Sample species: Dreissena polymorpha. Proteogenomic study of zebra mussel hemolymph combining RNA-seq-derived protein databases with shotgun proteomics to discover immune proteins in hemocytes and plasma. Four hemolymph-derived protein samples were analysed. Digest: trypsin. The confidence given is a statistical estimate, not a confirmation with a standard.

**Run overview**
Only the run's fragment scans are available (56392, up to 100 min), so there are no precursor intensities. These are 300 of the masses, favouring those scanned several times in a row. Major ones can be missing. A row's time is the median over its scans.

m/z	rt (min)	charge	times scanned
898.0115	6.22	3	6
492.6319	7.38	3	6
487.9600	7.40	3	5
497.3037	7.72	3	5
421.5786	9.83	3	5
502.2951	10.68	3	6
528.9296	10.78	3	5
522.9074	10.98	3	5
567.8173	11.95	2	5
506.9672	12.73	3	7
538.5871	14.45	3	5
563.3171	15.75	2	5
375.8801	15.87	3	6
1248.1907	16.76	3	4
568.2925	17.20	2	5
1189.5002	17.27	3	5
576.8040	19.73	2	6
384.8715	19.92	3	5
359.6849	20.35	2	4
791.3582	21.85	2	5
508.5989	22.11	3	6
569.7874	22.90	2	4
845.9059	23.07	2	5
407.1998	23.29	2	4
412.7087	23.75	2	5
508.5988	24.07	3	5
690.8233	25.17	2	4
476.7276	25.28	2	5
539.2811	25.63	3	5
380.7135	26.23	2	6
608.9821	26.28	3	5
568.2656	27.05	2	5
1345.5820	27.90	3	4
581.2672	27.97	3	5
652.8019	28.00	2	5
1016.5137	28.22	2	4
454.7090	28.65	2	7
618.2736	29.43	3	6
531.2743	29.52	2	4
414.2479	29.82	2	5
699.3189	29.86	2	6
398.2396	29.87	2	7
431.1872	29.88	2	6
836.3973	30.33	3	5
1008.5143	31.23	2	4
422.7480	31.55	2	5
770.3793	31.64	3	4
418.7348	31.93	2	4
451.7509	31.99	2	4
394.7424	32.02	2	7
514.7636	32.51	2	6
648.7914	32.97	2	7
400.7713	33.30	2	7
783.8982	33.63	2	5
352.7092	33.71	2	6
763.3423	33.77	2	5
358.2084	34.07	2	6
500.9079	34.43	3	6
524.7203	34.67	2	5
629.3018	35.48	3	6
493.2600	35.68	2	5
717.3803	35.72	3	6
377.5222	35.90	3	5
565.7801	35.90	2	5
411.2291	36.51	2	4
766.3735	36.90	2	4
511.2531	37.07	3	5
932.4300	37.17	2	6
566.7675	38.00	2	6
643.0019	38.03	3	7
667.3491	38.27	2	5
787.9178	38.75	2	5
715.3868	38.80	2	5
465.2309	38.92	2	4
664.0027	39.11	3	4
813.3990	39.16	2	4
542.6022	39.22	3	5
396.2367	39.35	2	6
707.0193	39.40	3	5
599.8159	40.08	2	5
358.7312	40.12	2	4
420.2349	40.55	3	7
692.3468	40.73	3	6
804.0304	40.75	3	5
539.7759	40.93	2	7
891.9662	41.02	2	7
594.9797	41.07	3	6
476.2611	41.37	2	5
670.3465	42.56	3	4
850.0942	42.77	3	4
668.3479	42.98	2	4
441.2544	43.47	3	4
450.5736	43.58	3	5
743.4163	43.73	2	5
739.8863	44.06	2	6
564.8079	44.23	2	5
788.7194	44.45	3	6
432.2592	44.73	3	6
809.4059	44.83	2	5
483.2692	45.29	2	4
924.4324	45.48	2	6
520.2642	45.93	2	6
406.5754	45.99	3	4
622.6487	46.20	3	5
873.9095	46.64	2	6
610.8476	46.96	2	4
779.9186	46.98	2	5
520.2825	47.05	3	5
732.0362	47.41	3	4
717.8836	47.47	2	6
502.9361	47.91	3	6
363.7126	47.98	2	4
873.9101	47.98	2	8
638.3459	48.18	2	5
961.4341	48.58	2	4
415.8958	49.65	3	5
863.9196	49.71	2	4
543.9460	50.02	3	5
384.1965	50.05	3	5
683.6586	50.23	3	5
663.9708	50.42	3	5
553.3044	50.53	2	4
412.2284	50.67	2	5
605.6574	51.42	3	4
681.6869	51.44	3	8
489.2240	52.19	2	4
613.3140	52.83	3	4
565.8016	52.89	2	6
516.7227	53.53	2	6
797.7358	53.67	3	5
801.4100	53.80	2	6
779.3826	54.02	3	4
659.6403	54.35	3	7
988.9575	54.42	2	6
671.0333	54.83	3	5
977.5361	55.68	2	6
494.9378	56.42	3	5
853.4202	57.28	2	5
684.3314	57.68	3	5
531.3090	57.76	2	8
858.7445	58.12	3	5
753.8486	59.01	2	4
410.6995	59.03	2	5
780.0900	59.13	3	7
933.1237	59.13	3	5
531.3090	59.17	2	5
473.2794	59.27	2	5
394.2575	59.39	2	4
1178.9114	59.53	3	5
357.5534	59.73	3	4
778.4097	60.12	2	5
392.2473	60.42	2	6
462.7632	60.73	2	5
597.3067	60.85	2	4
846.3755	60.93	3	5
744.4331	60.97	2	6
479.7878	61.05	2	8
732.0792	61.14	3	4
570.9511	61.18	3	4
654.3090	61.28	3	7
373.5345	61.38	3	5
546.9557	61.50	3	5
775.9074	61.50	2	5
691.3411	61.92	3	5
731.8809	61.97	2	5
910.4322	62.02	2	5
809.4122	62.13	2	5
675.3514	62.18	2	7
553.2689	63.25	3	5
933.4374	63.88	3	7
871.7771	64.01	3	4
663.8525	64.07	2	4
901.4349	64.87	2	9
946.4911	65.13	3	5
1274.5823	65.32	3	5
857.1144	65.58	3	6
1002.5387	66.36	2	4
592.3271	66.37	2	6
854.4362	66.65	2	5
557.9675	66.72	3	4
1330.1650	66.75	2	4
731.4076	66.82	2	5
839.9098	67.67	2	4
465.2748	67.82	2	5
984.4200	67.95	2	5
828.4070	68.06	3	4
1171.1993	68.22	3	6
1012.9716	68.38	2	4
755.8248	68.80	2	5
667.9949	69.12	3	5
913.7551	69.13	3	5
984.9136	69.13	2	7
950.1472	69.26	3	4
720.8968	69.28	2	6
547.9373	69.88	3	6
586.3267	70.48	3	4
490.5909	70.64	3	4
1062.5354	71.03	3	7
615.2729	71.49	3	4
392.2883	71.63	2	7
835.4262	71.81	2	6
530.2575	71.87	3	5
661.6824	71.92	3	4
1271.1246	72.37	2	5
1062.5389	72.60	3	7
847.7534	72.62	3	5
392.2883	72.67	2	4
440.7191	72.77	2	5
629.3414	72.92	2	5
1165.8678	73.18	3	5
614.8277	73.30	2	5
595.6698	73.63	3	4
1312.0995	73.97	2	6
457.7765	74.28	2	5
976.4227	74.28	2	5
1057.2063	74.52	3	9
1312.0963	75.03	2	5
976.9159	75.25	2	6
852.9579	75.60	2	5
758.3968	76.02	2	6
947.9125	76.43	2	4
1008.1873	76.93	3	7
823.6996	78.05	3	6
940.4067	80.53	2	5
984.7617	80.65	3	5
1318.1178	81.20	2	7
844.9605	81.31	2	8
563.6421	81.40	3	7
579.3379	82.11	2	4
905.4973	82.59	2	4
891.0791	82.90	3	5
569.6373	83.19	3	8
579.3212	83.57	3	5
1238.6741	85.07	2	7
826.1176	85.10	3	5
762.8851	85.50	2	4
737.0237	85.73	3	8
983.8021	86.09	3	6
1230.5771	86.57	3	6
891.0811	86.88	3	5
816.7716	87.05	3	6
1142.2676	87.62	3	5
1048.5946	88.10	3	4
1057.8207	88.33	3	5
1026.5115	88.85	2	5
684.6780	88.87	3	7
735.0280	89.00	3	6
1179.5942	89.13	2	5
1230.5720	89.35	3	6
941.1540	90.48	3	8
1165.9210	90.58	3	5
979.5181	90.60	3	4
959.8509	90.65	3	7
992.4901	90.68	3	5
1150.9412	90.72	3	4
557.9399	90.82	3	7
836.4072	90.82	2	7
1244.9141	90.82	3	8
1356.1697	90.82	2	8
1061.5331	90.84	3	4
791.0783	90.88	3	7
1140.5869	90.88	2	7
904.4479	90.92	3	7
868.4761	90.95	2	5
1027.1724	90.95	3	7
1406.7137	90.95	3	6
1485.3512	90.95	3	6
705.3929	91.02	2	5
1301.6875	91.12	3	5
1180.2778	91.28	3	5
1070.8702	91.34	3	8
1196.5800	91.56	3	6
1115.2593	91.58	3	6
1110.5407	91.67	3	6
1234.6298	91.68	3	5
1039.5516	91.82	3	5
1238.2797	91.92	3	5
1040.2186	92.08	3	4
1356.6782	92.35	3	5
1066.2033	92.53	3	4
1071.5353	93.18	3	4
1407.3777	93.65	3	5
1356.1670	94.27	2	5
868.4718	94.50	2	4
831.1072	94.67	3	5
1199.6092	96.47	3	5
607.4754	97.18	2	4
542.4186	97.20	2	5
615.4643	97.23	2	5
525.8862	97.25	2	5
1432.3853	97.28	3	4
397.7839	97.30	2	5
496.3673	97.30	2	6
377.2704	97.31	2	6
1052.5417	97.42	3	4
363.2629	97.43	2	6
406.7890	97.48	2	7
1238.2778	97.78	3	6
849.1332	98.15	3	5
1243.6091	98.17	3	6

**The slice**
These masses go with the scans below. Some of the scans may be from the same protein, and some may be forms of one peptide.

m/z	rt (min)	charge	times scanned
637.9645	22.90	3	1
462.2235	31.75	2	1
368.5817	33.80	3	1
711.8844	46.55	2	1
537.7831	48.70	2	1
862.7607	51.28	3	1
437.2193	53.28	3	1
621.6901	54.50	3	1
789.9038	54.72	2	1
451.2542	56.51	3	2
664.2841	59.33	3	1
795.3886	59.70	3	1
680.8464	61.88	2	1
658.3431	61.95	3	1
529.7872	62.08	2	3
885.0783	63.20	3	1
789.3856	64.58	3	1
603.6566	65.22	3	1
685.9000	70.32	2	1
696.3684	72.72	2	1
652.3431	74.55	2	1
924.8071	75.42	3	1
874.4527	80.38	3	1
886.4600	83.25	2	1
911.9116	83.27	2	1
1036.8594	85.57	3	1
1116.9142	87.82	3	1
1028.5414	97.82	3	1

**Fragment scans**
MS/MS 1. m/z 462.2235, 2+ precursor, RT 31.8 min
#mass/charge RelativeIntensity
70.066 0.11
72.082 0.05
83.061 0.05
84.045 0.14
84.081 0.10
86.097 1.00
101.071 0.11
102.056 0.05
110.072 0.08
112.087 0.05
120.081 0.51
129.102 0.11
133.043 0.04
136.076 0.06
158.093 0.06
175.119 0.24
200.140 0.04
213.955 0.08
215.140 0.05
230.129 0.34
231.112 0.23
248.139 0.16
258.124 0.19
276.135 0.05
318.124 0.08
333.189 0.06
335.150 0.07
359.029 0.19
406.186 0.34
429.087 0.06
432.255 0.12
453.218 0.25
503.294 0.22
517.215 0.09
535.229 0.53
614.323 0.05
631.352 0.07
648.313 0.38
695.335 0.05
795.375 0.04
Best candidate: QFIEAC[+57.0215]R
Conf.: very high, 99%
Source protein: Hsp70-interacting protein N-terminal domain-containing protein (DPMN_115485, A0A9D4QTE1)
Interpreted peaks:
84.045 imm. E-H2O
86.097 imm. L/I
101.071 a1
102.056 imm. E
112.087 imm. R-NH3
120.081 imm. F
133.043 imm. C(cam)
158.093 y1-NH3
175.119 y1
248.139 a2
258.124 b2-H2O
276.135 b2
318.124 y2-NH3
335.150 y2
406.186 y3
453.218 precursor-H2O++
517.215 y4-H2O
535.229 y4
648.313 y5
795.375 y6

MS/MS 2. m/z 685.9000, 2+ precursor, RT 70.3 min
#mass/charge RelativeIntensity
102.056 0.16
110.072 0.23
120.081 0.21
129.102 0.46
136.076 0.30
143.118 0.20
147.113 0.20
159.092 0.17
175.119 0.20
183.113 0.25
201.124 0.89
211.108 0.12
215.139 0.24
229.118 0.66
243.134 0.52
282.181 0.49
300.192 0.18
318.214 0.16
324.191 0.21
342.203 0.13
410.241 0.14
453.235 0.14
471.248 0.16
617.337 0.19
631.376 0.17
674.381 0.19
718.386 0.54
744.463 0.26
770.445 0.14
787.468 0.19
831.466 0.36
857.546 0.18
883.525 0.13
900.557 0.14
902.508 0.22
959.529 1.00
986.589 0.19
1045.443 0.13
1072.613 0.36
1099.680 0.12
Best candidate: DLLEIEK[+43.0058]LLNK
Conf.: high, 90%
Source protein: Uncharacterized protein (DPMN_168278, A0A9D4IZI1)
Interpreted peaks:
102.056 imm. E
129.102 y1-H2O
147.113 y1
201.124 a2
211.108 b2-H2O
229.118 b2
324.191 b3-H2O
342.203 b3
453.235 b4-H2O
471.248 b4
770.445 y6-NH3
787.468 y6
883.525 y7-NH3
900.557 y7

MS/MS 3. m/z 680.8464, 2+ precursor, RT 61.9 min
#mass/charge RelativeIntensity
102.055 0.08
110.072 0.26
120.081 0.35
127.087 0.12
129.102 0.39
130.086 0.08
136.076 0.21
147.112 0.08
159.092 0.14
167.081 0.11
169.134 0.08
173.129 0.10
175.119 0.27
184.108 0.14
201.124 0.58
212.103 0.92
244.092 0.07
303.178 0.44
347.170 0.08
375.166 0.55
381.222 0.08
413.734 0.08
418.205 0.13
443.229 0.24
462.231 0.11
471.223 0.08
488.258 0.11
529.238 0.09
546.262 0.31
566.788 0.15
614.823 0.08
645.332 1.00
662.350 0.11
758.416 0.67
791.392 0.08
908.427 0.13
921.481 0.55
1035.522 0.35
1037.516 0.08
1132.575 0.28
Best candidate: DLPNYIVQDAGR
Conf.: very high, 99%
Source protein: peptidyl-tRNA hydrolase (DPMN_021126, A0A9D4SBK1)
Interpreted peaks:
136.076 imm. Y
175.119 y1
184.108 internal PN-CO
201.124 a2
212.103 internal PN
244.092 internal QD
303.178 y3
375.166 internal PNY
418.205 y4
529.238 y5-NH3
546.262 y5
566.788 y10++
614.823 y11-NH3++
645.332 y6
758.416 y7
921.481 y8
1035.522 y9
1132.575 y10

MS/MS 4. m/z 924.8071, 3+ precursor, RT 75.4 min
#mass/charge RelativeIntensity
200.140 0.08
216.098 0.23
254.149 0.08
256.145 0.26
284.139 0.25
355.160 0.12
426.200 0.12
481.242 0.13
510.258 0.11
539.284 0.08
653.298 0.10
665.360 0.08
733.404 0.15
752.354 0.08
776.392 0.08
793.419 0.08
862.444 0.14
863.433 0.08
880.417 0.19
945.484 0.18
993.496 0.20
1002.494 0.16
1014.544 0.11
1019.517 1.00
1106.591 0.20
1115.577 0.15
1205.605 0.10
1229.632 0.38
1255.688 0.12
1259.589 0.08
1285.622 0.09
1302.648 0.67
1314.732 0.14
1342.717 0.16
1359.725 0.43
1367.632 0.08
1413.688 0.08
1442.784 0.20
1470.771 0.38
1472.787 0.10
Best candidate: SQTFIRPDGLNLQPWPEQAINGYK
Conf.: very high, 99%
Source protein: Amine oxidase domain-containing protein (DPMN_036976, A0A9D4MCL2)
Interpreted peaks:
216.098 b2
256.145 internal PW-CO
284.139 internal PW
355.160 internal PEQ
426.200 internal PEQA
481.242 y4
510.258 y9++
539.284 internal PEQAI
665.360 y6
733.404 b6
776.392 y7-NH3
793.419 y7
945.484 b8
1002.494 b9
1019.517 y9
1115.577 b10
1205.605 y10
1229.632 b11
1285.622 y11-NH3
1302.648 y11
1342.717 b12
1413.688 y12-NH3
1442.784 a13
1470.771 b13

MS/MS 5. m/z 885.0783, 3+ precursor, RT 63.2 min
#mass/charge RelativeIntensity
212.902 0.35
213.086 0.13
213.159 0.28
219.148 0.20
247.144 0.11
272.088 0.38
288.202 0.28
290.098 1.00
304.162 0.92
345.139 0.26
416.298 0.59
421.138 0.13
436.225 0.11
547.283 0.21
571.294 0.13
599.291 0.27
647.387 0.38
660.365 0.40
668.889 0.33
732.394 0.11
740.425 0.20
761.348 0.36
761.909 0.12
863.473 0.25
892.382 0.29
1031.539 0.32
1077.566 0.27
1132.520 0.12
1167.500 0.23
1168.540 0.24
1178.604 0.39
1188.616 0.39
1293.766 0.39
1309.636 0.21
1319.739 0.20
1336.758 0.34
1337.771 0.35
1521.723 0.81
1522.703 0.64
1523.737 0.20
Best candidate: SSDMIGQLHYPDYDGSNILKDER
Conf.: high, 90%
Source protein: Amine oxidase domain-containing protein (DPMN_036976, A0A9D4MCL2)
Interpreted peaks:
272.088 b3-H2O
290.098 b3
304.162 y2
421.138 b4
547.283 y4
660.365 y5
1031.539 y9
1132.520 b10
1309.636 y11
1521.723 y13

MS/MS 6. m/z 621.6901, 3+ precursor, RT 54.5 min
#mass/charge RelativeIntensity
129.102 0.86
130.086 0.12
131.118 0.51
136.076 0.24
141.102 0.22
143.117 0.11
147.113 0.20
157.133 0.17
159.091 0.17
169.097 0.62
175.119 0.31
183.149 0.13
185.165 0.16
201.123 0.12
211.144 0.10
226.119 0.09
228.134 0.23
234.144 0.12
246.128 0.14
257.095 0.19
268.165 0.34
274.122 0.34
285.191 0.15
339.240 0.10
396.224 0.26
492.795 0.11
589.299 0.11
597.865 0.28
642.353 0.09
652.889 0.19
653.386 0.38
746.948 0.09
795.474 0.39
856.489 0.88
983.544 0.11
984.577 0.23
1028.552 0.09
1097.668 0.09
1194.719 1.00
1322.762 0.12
Best candidate: LC[+57.0215]PAVQPIKPQLITER
Conf.: very high, 99%
Source protein: Ataxin-3 homolog (DPMN_095771, A0A9D4L8K9)
Interpreted peaks:
141.102 internal PA-CO
169.097 internal PA
175.119 y1
183.149 internal PI-CO
211.144 internal PI
226.119 internal QP
228.134 internal VQ
246.128 a2
268.165 internal PAV
274.122 b2
339.240 internal PIK
396.224 internal PAVQ
492.795 y8++
597.865 y10++
652.889 y11-H2O++
653.386 y11-NH3++
746.948 y13++
795.474 y14++
856.489 y7
984.577 y8
1097.668 y9
1194.719 y10

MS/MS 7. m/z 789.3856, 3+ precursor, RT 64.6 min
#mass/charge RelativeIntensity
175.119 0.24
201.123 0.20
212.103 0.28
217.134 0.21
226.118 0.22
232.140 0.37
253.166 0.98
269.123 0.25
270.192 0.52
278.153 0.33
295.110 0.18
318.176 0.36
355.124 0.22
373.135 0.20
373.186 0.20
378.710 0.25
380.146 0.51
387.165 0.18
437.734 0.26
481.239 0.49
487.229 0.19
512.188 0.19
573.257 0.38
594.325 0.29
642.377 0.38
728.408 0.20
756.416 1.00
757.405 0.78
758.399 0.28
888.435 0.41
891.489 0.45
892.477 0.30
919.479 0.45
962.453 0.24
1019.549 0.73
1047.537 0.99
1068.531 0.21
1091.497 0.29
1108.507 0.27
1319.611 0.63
Best candidate: LRPFQNYQPNGYMYLYGNK
Conf.: very high, 99%
Source protein: Amine oxidase domain-containing protein (DPMN_036976, A0A9D4MCL2)
Interpreted peaks:
175.119 b3-H2O++
212.103 internal PN
226.118 internal QP
253.166 b2-NH3
269.123 internal PNG
270.192 b2
295.110 internal YM
318.176 y3
373.186 internal PFQ
378.710 b6++
481.239 y4
487.229 internal PFQN
594.325 y5
642.377 b5
756.416 b6
888.435 y7
891.489 a7
919.479 b7
1019.549 a8
1047.537 b8
1091.497 y9-NH3
1108.507 y9
1319.611 y11

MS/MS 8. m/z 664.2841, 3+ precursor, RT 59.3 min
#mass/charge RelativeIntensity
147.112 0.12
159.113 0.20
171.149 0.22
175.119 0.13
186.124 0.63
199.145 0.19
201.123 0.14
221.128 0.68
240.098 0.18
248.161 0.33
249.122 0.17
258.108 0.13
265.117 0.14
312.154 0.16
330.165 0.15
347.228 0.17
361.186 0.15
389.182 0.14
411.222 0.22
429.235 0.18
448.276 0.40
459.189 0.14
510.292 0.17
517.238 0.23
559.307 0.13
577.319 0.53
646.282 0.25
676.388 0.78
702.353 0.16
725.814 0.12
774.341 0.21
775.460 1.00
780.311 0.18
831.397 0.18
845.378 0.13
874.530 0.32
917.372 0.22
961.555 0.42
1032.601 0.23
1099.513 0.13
Best candidate: TFYEFTDGLHC[+57.0215]EGGAMR
Conf.: high, 90%
Source protein: Amine oxidase domain-containing protein (DPMN_036976, A0A9D4MCL2)
Interpreted peaks:
175.119 y1
221.128 a2
249.122 b2
459.189 y8++
725.814 y13++
780.311 y7
917.372 y8
Likely co-fragmented peptide: GKPSGFQEQASVVVETVTK [z=3] - y1 147.112, b2 186.124, y2 248.161, y3 347.228, y4 448.276, y5 577.319, y6 676.388, b7 702.353, y7 775.460, b8 831.397, y8 874.530, y9 961.555

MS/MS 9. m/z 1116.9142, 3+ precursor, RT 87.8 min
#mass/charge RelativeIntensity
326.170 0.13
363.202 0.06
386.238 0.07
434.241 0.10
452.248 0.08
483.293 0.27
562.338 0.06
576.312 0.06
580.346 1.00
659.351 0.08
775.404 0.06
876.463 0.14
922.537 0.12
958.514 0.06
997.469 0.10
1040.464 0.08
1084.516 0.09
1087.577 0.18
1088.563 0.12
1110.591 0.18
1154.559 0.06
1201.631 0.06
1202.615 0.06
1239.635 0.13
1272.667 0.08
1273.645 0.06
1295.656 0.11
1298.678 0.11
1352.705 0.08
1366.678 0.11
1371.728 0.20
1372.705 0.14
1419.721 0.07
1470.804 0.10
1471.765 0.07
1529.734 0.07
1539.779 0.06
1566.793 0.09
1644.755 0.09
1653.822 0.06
Best candidate: AQPDLLHTPDLAFFKDWLEGMGATLPPPAAK via the M+1 peak
Conf.: high, 90%
Source protein: Hsp70-interacting protein N-terminal domain-containing protein (DPMN_115485, A0A9D4QTE1)
Interpreted peaks:
326.170 internal PDL
363.202 internal PPPA
386.238 y4
434.241 internal PPPAA
483.293 y5
576.312 internal PDLLH
580.346 y6
775.404 b7
876.463 b8
922.537 y10
1110.591 y12
1201.631 b11
1239.635 y13
1272.667 b12
1352.705 y14
1419.721 b13
1566.793 b14
1653.822 y16

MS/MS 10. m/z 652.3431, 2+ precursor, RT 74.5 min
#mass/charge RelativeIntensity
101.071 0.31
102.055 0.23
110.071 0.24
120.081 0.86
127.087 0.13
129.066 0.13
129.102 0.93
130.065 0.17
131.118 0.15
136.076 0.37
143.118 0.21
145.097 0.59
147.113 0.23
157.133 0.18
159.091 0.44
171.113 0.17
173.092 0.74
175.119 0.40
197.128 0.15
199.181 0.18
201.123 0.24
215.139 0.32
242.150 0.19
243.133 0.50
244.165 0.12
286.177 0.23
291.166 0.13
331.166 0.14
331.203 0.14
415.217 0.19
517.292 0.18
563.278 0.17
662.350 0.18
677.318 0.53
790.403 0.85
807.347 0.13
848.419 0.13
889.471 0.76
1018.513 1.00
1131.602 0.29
Best candidate: TAIEVLC[+57.0215]WGVR
Conf.: very high, 99%
Source protein: C2 domain-containing protein (DPMN_167855, A0A9D4EZK8)
Interpreted peaks:
102.055 imm. E
145.097 a2
159.091 imm. W
173.092 b2
175.119 y1
215.139 internal IE-CO
243.133 internal IE
286.177 b3
415.217 b4
517.292 y4
677.318 y5
790.403 y6
889.471 y7
1018.513 y8
1131.602 y9

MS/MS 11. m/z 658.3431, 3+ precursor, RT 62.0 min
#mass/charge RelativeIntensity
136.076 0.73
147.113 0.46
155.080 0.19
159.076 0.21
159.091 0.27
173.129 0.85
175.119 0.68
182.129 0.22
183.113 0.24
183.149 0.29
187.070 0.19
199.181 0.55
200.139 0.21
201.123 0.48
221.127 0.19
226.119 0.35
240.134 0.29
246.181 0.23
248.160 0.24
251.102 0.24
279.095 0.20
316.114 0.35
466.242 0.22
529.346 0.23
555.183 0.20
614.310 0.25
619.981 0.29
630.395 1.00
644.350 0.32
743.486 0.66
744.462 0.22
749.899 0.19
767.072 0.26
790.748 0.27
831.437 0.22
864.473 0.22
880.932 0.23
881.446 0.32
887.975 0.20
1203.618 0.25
Best candidate: LPGTNWVESTRPWSNVK via the M+2 peak
Conf.: moderate, 65%
Other possibilities: other (very low, 35%)
Source protein: C2 domain-containing protein (DPMN_167855, A0A9D4EZK8), if the peptide is right
Interpreted peaks:
147.113 y1
159.091 imm. W
183.149 a2
246.181 y2
619.981 y16+++
880.932 y15++
1203.618 y10

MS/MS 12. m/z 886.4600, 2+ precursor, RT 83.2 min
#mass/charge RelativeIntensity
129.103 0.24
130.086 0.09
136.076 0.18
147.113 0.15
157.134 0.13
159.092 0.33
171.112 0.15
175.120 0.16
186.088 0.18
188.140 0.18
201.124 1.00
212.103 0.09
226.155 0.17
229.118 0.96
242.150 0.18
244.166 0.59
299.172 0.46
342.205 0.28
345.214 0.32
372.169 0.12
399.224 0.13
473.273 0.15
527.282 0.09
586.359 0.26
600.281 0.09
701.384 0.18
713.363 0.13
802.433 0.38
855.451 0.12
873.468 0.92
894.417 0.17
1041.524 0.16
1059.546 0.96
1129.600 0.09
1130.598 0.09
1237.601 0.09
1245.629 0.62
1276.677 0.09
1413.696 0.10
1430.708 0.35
Best candidate: DIIGQWWATDLQTPK
Conf.: high, 90%
Source protein: Amine oxidase domain-containing protein (DPMN_036976, A0A9D4MCL2)
Interpreted peaks:
129.103 y1-H2O
130.086 y1-NH3
147.113 y1
159.092 imm. W
171.112 internal IG
186.088 internal GQ
201.124 a2
226.155 y2-H2O
229.118 b2
242.150 internal LQ
244.166 y2
299.172 internal IGQ
342.205 b3
345.214 y3
372.169 internal GQW
399.224 b4
473.273 y4
527.282 b5
586.359 y5
701.384 y6
713.363 b6
802.433 y7
855.451 y8-H2O
873.468 y8
1059.546 y9
1245.629 y10
1430.708 y12

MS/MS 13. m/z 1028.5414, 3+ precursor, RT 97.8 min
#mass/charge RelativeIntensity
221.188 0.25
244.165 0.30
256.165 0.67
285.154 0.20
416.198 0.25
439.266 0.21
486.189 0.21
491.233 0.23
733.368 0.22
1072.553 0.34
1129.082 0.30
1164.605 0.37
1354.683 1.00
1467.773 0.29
Best candidate: VVGAGMAGLAIAYELAQ[+0.9840]IGHNVTILEMQGR
Conf.: moderate, 80%
Other possibilities: other (very low, 20%)
Source protein: Amine oxidase domain-containing protein (DPMN_036976, A0A9D4MCL2), if the peptide is right
Interpreted peaks:
256.165 b3
285.154 internal VGAG
491.233 y4
733.368 y6
1072.553 y19++
1129.082 y20++
1164.605 y21++
1354.683 y12
1467.773 y13

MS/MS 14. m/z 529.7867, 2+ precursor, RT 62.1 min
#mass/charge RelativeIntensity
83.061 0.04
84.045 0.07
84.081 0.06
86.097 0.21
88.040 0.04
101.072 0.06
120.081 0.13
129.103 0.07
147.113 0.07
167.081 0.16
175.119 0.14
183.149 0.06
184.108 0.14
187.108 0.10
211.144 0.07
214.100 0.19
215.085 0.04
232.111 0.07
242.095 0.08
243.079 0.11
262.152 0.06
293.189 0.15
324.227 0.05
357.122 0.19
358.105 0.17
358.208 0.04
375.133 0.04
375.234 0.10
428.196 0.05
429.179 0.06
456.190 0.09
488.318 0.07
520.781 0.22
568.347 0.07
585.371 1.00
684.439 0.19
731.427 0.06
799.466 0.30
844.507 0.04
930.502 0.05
Best candidate: QMDVPLLSR
Conf.: high, 95%
Source protein: Amine oxidase domain-containing protein (DPMN_036976, A0A9D4MCL2)
Interpreted peaks:
84.045 imm. Q-NH3
86.097 imm. L/I
88.040 imm. D
101.072 a1
175.119 y1
183.149 internal PL-CO
211.144 internal PL
232.111 a2
242.095 b2-H2O
243.079 b2-NH3
262.152 y2
293.189 y5++
324.227 internal PLL
357.122 b3-H2O
358.105 b3-NH3
358.208 y3-NH3
375.133 b3
375.234 y3
456.190 b4-H2O
488.318 y4
520.781 precursor-H2O++
568.347 y5-NH3
585.371 y5
684.439 y6
799.466 y7
930.502 y8

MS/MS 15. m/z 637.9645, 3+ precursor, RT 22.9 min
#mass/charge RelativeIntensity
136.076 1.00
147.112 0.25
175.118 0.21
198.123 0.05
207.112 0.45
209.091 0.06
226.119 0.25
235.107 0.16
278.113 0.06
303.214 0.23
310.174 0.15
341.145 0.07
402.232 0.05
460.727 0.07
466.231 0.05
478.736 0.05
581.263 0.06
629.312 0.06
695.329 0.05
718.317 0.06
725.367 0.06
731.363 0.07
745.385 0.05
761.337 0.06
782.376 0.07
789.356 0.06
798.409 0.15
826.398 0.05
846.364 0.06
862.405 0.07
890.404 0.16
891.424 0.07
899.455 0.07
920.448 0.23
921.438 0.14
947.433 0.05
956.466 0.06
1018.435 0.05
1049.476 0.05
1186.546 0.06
Best candidate: YAYAKEHEPQNAEAYK
Conf.: high, 90%
Source protein: Amine oxidase domain-containing protein (DPMN_036976, A0A9D4MCL2)
Interpreted peaks:
136.076 imm. Y
147.112 y1
198.123 internal PQ-CO
207.112 a2
226.119 internal PQ
235.107 b2
310.174 y2
460.727 y8++
695.329 y6
846.364 b7-NH3
920.448 y8
1049.476 y9
1186.546 y10

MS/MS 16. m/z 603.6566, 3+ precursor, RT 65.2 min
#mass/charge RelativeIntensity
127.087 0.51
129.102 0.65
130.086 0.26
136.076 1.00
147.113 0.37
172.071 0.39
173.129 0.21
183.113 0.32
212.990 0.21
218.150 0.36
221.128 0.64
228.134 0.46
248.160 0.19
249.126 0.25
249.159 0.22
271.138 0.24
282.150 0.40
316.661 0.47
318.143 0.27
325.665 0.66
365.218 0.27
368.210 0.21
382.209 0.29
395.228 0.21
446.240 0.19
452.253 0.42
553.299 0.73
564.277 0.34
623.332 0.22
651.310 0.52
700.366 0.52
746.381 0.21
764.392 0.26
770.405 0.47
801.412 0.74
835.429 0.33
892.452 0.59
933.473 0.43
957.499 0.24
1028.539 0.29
Best candidate: QTTLHSLAGVTFTSFAK
Conf.: very high, 99%
Source protein: Uncharacterized protein (DPMN_145833, A0A9D4F4T3)
Interpreted peaks:
129.102 y1-H2O
130.086 y1-NH3
147.113 y1
183.113 y3++
218.150 y2
228.134 internal AGV
282.150 b5-H2O++
325.665 b6-H2O++
365.218 y3
382.209 b7-H2O++
446.240 b9-H2O++
452.253 y4
553.299 y5
564.277 b5-NH3
651.310 b6-NH3
700.366 y6
764.392 b7-NH3
801.412 y7
835.429 b8-NH3
892.452 b9-NH3
957.499 y9
1028.539 y10

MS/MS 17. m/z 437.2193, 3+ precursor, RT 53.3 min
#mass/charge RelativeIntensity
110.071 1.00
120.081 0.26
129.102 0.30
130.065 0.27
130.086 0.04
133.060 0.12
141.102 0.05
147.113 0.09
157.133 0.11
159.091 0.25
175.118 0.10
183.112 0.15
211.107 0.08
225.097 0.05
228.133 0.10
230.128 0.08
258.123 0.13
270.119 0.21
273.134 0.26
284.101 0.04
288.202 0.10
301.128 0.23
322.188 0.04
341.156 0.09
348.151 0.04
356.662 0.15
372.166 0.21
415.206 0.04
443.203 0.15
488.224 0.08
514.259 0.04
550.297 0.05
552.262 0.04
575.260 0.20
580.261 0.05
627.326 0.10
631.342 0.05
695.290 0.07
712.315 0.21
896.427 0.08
Best candidate: INWAIHSFAHN
Conf.: very high, 99%
Source protein: Phosphatidylinositol 3-kinase (DPMN_058202, A0A9D4HFU8)
Interpreted peaks:
110.071 imm. H
120.081 imm. F
133.060 y1
159.091 imm. W
211.107 b2-NH3
225.097 internal HS
228.133 b2
230.128 internal WA-CO
258.123 internal WA
270.119 y2
273.134 internal NW-CO
301.128 internal NW
322.188 internal AIH
341.156 y3
348.151 y6-NH3++
356.662 y6++
372.166 internal NWA
443.203 internal HSFA
488.224 y4
575.260 y5
695.290 y6-NH3
712.315 y6

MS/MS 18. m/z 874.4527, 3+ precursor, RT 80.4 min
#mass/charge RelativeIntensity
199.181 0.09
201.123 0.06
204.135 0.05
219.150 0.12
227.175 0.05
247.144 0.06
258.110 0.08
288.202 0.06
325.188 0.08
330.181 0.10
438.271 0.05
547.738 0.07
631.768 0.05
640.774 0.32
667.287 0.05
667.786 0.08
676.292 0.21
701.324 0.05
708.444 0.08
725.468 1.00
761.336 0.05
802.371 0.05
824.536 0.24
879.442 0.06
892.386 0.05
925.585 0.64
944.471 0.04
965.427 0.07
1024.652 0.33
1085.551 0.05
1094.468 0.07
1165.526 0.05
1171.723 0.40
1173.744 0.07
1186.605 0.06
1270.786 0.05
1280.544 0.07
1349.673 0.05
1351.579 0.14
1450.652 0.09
Best candidate: ASGQNDKTYEADAVFVTVPLNILR
Conf.: high, 90%
Source protein: Amine oxidase domain-containing protein (DPMN_036976, A0A9D4MCL2)
Interpreted peaks:
199.181 internal IL-CO
201.123 internal VT
219.150 internal VF-CO
227.175 internal IL
247.144 internal VF
258.110 internal ADA
288.202 y2
325.188 internal PLN
438.271 internal PLNI
547.738 b10++
631.768 b12-H2O++
640.774 b12++
667.287 b13-H2O++
667.786 b13-NH3++
676.292 b13++
701.324 b7
708.444 y6-NH3
725.468 y6
802.371 b8
824.536 y7
925.585 y8
965.427 b9
1024.652 y9
1094.468 b10
1165.526 b11
1171.723 y10
1270.786 y11
1280.544 b12
1351.579 b13
1450.652 b14

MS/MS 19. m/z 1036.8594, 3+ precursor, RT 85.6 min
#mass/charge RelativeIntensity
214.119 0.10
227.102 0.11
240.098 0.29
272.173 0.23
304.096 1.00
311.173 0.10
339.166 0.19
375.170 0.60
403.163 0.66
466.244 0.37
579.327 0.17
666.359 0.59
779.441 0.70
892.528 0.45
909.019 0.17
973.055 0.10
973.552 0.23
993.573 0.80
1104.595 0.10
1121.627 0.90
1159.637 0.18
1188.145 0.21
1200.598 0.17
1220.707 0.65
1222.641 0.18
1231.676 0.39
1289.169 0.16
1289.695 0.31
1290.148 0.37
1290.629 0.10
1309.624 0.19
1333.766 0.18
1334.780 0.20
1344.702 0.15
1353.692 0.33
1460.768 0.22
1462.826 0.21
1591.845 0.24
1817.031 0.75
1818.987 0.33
Best candidate: [+42.0106]-M[+15.9949]NVEDSGPEFKPKEEIVQTLLSLGFSR
Conf.: very high, 99%
Source protein: peptidyl-tRNA hydrolase (DPMN_021126, A0A9D4SBK1)
Interpreted peaks:
214.119 internal NV
227.102 internal PE
240.098 b2-CH4SO
304.096 b2
339.166 b3-CH4SO
375.170 a3
403.163 b3
466.244 y4
579.327 y5
666.359 y6
779.441 y7
892.528 y8
909.019 y16++
973.055 y17++
973.552 y17++ 13C
993.573 y9
1104.595 y10-NH3
1121.627 y10
1159.637 y20++
1188.145 y21++
1220.707 y11
1222.641 y22-H2O++
1231.676 y22++
1289.169 y23++
1333.766 y12
1334.780 y12 13C
1344.702 y24-H2O++
1353.692 y24++
1462.826 y13
1591.845 y14
1817.031 y16

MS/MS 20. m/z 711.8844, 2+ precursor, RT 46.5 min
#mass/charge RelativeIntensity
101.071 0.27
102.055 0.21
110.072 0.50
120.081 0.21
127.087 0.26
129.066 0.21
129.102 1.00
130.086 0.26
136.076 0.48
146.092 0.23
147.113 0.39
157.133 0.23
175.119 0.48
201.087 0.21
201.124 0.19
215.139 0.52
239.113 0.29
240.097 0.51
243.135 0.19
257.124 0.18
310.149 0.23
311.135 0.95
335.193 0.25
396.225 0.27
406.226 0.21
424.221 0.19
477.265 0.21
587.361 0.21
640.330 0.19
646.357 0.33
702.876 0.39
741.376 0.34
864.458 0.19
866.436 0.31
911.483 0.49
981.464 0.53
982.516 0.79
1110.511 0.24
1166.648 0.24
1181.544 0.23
Best candidate: QQAIAGITYAASTK
Conf.: very high, 99%
Source protein: Amine oxidase domain-containing protein (DPMN_036976, A0A9D4MCL2)
Interpreted peaks:
101.071 a1
129.066 internal AG
129.102 y1-H2O
130.086 y1-NH3
136.076 imm. Y
147.113 y1
215.139 internal IT
239.113 b2-H2O
240.097 b2-NH3
257.124 b2
310.149 b3-H2O
311.135 b3-NH3
335.193 y3
406.226 y4
424.221 b4-NH3
477.265 y5
640.330 y6
702.876 precursor-H2O++
741.376 y7
911.483 y9
982.516 y10
1166.648 y12
Likely co-fragmented peptide: ELAEDGYSGVEVR [z=2] - y1 175.119, b2 243.135, y8 866.436, y9 981.464, y10 1110.511, y11 1181.544

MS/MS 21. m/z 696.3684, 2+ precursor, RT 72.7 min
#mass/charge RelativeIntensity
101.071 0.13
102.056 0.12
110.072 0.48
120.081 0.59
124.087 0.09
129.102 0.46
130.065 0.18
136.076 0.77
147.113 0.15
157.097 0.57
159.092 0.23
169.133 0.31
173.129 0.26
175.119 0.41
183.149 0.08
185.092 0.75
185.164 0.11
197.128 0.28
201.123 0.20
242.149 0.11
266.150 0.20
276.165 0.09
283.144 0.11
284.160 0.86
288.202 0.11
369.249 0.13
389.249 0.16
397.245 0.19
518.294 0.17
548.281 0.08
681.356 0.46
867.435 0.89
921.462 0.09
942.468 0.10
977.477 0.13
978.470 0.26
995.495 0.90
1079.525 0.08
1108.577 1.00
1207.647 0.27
Best candidate: SPVLQWYEITR
Conf.: very high, 99%
Source protein: C2 domain-containing protein (DPMN_167855, A0A9D4EZK8)
Interpreted peaks:
101.071 imm. Q
102.056 imm. E
136.076 imm. Y
157.097 a2
159.092 imm. W
169.133 internal PV-CO
175.119 y1
185.092 b2
197.128 internal PV
242.149 internal LQ
266.150 b3-H2O
276.165 y2
284.160 b3
369.249 a4
389.249 y3
397.245 b4
518.294 y4
681.356 y5
867.435 y6
977.477 y7-H2O
978.470 y7-NH3
995.495 y7
1108.577 y8
1207.647 y9

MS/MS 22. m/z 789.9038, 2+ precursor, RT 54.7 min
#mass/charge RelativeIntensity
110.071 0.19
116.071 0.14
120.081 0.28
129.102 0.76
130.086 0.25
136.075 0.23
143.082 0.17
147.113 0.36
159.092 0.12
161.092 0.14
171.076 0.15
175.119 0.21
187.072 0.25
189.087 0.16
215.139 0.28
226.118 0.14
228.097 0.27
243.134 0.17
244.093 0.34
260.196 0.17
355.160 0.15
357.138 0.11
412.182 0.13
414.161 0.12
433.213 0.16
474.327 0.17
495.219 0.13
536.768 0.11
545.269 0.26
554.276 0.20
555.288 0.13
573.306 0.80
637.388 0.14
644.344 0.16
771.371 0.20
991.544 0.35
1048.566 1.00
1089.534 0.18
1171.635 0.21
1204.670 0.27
Best candidate: STGEGVGPQEYTLIK
Conf.: very high, 99%
Source protein: leucine--tRNA ligase (DPMN_112863, A0A9D4KH66)
Interpreted peaks:
129.102 y1-H2O
130.086 y1-NH3
136.075 imm. Y
147.113 y1
161.092 a2
171.076 b2-H2O
189.087 b2
228.097 b3-H2O
244.093 internal GEG
260.196 y2
355.160 internal PQE
357.138 b4-H2O
412.182 internal GPQE
414.161 b5-H2O
474.327 y4
637.388 y5
991.544 y8
1048.566 y9

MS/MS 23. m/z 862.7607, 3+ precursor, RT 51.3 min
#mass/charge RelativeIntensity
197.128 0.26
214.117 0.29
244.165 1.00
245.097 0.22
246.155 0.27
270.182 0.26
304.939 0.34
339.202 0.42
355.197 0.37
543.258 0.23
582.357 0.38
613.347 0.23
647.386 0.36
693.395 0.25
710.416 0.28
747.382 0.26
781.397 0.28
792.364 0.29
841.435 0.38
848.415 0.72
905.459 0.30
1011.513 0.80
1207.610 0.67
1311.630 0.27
Best candidate: GIVNGPGGEHVVDM[+15.9949]PVDADQPLQPK via the M+1 peak
Conf.: moderate, 70%
Other possibilities: GIVN[+0.9840]GPGGEHVVDM[+15.9949]PVDADQPLQPK (very low, 10%); GIVNGP[+15.9949]GGEHVVDMPVDADQPLQPK via the M+1 peak (very low, 5%)
Source protein: C2 domain-containing protein (DPMN_167855, A0A9D4EZK8)
Interpreted peaks, taking the likeliest candidate:
197.128 internal PV
214.117 internal VN
244.165 y2
245.097 internal M[+15.9949]P
270.182 b3
339.202 internal QPL
355.197 y3-NH3
582.357 y5
693.395 y6-NH3
710.416 y6
781.397 b9
1011.513 y9
1207.610 y11

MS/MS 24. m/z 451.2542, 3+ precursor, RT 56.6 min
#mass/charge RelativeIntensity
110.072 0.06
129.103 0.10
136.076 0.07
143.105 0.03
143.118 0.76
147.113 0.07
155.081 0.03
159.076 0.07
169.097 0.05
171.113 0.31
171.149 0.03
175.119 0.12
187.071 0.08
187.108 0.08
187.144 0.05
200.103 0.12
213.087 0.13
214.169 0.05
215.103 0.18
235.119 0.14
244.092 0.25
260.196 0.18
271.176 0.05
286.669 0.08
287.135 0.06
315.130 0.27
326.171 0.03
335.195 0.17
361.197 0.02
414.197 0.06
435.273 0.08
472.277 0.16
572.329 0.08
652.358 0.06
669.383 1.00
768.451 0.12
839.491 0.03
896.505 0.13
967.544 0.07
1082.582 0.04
Best candidate: AVVDAGAVPHFLR
Conf.: very high, 99%
Source protein: Importin subunit alpha (DPMN_134767, A0A9D4FXX3)
Interpreted peaks:
110.072 imm. H
143.118 a2
159.076 internal DA-CO
171.113 b2
175.119 y1
187.071 internal DA
187.108 internal VD-CO
200.103 internal AGA
215.103 internal VD
235.119 internal PH
244.092 internal DAG
271.176 y2-NH3
286.669 y4++
315.130 internal DAGA
335.195 y5++
435.273 y3
572.329 y4
652.358 y5-NH3
669.383 y5
768.451 y6
839.491 y7
896.505 y8
967.544 y9
1082.582 y10

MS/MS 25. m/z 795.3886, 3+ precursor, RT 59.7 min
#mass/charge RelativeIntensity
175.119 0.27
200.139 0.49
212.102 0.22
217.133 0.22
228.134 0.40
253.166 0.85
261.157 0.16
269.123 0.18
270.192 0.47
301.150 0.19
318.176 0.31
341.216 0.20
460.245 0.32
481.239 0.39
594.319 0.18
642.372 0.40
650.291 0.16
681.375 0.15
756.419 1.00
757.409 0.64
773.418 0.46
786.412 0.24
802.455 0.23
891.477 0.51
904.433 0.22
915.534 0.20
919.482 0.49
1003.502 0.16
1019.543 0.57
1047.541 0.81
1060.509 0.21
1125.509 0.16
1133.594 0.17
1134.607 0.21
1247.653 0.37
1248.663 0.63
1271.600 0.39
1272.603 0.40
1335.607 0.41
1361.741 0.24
Best candidate: LRPFQNYQPNGYM[+15.9949]YLYGNK via the M+2 peak
Conf.: very high, 98%
Source protein: Amine oxidase domain-containing protein (DPMN_036976, A0A9D4MCL2)
Interpreted peaks:
175.119 b3-H2O++
212.102 internal PN
253.166 b2-NH3
261.157 y2
269.123 internal PNG
270.192 b2
301.150 y3-NH3
318.176 y3
460.245 b7++
481.239 y4
594.319 y5
642.372 b5
650.291 internal PFQNY
756.419 b6
904.433 y7
919.482 b7
1019.543 a8
1047.541 b8
1060.509 y9-CH4SO
1335.607 y11

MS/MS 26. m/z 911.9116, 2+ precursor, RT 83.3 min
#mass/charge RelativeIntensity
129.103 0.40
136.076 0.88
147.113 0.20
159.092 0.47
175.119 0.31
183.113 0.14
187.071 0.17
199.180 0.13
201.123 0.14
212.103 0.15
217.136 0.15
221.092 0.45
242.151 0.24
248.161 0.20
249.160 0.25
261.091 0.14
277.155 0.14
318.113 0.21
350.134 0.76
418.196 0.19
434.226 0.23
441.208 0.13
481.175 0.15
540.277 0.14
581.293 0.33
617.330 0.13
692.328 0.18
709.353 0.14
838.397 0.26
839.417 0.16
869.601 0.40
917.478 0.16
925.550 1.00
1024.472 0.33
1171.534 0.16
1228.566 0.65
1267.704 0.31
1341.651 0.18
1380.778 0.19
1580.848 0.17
Best candidate: YGEMLGFWEQFGETK via the M+1 peak
Conf.: very high, 99%
Source protein: peptidyl-tRNA hydrolase (DPMN_021126, A0A9D4SBK1)
Interpreted peaks:
129.103 y1-H2O
136.076 imm. Y
147.113 y1
159.092 imm. W
187.071 internal GE
221.092 b2
248.161 y2
261.091 internal EM
318.113 internal GEM
350.134 b3
434.226 y4
481.175 b4
581.293 y5
692.328 y6-NH3
709.353 y6
838.397 y7
1024.472 y8
1171.534 y9
1228.566 y10
1341.651 y11

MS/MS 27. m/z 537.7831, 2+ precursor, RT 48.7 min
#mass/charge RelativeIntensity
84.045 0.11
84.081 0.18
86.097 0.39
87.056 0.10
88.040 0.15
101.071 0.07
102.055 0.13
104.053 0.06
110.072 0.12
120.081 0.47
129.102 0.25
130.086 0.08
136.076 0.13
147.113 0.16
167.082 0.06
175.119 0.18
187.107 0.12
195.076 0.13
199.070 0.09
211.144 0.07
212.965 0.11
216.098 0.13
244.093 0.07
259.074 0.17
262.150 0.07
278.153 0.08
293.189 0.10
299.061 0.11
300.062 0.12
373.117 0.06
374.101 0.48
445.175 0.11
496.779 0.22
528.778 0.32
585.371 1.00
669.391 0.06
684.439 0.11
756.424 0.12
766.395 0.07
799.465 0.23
Compared with scan 14, this peptide measures about 15.99 Da heavier. Recurring here: scan 14's y1, y2, y5, y5++, y6 and y7.
Best candidate: QM[+15.9949]DVPLLSR
Conf.: high, 95%
Source protein: Amine oxidase domain-containing protein (DPMN_036976, A0A9D4MCL2)
Interpreted peaks:
84.045 imm. Q-NH3
86.097 imm. L/I
88.040 imm. D
101.071 a1
104.053 imm. M
175.119 y1
211.144 internal PL
259.074 b2-NH3
262.150 y2
293.189 y5++
373.117 b3-H2O
374.101 b3-NH3
528.778 precursor-H2O++
585.371 y5
684.439 y6
799.465 y7

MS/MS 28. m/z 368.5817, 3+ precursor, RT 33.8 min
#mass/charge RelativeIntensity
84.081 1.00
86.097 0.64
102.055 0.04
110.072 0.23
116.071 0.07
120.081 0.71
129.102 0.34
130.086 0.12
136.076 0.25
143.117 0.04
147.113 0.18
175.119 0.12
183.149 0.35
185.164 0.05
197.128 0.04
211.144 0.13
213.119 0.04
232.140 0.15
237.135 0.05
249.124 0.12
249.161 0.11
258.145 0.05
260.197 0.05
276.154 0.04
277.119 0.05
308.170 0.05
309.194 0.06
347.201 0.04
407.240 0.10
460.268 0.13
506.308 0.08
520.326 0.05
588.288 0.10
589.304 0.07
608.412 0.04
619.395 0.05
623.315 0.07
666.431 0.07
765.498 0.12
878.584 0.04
Best candidate: KPIVGLHVLK
Conf.: very high, 99%
Source protein: C2 domain-containing protein (DPMN_167855, A0A9D4EZK8)
Interpreted peaks:
84.081 imm. K-NH3
86.097 imm. L/I
110.072 imm. H
129.102 y1-H2O
130.086 y1-NH3
147.113 y1
211.144 b4-NH3++
260.197 y2
308.170 internal GLH
407.240 internal VGLH
608.412 b6
666.431 y6
765.498 y7
878.584 y8

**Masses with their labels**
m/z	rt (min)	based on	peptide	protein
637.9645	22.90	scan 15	YAYAKEHEPQNAEAYK	Amine oxidase domain-containing protein (A0A9D4MCL2)
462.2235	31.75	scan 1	QFIEAC[+57.0215]R	Hsp70-interacting protein N-terminal domain-containing protein (A0A9D4QTE1)
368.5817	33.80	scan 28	KPIVGLHVLK	C2 domain-containing protein (A0A9D4EZK8)
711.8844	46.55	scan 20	QQAIAGITYAASTK	Amine oxidase domain-containing protein (A0A9D4MCL2)
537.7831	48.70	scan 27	QM[+15.9949]DVPLLSR	Amine oxidase domain-containing protein (A0A9D4MCL2)
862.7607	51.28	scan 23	GIVNGPGGEHVVDM[+15.9949]PVDADQPLQPK via the M+1 peak (modification uncertain)	C2 domain-containing protein (A0A9D4EZK8)
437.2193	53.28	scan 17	INWAIHSFAHN	Phosphatidylinositol 3-kinase (A0A9D4HFU8)
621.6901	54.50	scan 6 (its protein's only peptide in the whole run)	LC[+57.0215]PAVQPIKPQLITER	Ataxin-3 homolog (A0A9D4L8K9) (rests on one peptide)
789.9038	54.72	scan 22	STGEGVGPQEYTLIK	leucine--tRNA ligase (A0A9D4KH66)
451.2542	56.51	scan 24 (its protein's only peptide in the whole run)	AVVDAGAVPHFLR	Importin subunit alpha (A0A9D4FXX3) (rests on one peptide)
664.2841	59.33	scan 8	TFYEFTDGLHC[+57.0215]EGGAMR	Amine oxidase domain-containing protein (A0A9D4MCL2)
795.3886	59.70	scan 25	LRPFQNYQPNGYM[+15.9949]YLYGNK via the M+2 peak	Amine oxidase domain-containing protein (A0A9D4MCL2)
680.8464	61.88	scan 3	DLPNYIVQDAGR	peptidyl-tRNA hydrolase (A0A9D4SBK1)
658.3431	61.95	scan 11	LPGTNWVESTRPWSNVK via the M+2 peak (uncertain)	C2 domain-containing protein (A0A9D4EZK8), if the peptide is right
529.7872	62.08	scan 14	QMDVPLLSR	Amine oxidase domain-containing protein (A0A9D4MCL2)
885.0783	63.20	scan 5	SSDMIGQLHYPDYDGSNILKDER	Amine oxidase domain-containing protein (A0A9D4MCL2)
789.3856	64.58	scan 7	LRPFQNYQPNGYMYLYGNK	Amine oxidase domain-containing protein (A0A9D4MCL2)
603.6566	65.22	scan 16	QTTLHSLAGVTFTSFAK	Uncharacterized protein (A0A9D4F4T3)
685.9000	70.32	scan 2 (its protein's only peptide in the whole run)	DLLEIEK[+43.0058]LLNK	Uncharacterized protein (A0A9D4IZI1) (rests on one peptide)
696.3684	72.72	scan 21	SPVLQWYEITR	C2 domain-containing protein (A0A9D4EZK8)
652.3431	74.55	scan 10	TAIEVLC[+57.0215]WGVR	C2 domain-containing protein (A0A9D4EZK8)
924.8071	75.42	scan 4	SQTFIRPDGLNLQPWPEQAINGYK	Amine oxidase domain-containing protein (A0A9D4MCL2)
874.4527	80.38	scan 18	ASGQNDKTYEADAVFVTVPLNILR	Amine oxidase domain-containing protein (A0A9D4MCL2)
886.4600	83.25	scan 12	DIIGQWWATDLQTPK	Amine oxidase domain-containing protein (A0A9D4MCL2)
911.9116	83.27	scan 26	YGEMLGFWEQFGETK via the M+1 peak	peptidyl-tRNA hydrolase (A0A9D4SBK1)
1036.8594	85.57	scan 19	[+42.0106]-M[+15.9949]NVEDSGPEFKPKEEIVQTLLSLGFSR	peptidyl-tRNA hydrolase (A0A9D4SBK1)
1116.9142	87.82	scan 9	AQPDLLHTPDLAFFKDWLEGMGATLPPPAAK via the M+1 peak	Hsp70-interacting protein N-terminal domain-containing protein (A0A9D4QTE1)
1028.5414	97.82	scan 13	VVGAGMAGLAIAYELAQ[+0.9840]IGHNVTILEMQGR (uncertain)	Amine oxidase domain-containing protein (A0A9D4MCL2), if the peptide is right

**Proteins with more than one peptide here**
- Scans 1 and 9: 2 peptides of Hsp70-interacting protein N-terminal domain-containing protein (DPMN_115485, A0A9D4QTE1). These scans cover residues 14-51 of its 137 residues.
- Scans 3, 19 and 26: 3 peptides of peptidyl-tRNA hydrolase (DPMN_021126, A0A9D4SBK1). These scans cover residues 69-95, 192-206 and 228-239 of its 271 residues.
- Scans 4, 5, 7, 8, 12, 14, 15, 18, 20, 25 and 27: 9 peptides of Amine oxidase domain-containing protein (DPMN_036976, A0A9D4MCL2). These scans cover residues 62-77, 127-143, 162-180, 260-283, 301-315, 369-401, 404-417 and 439-461 of its 584 residues. Scan 13 may belong here too.
- Scans 10, 21, 23 and 28: 4 peptides of C2 domain-containing protein (DPMN_167855, A0A9D4EZK8). These scans cover residues 429-439, 485-495, 567-576 and 599-623 of its 623 residues. Scan 11 may belong here too.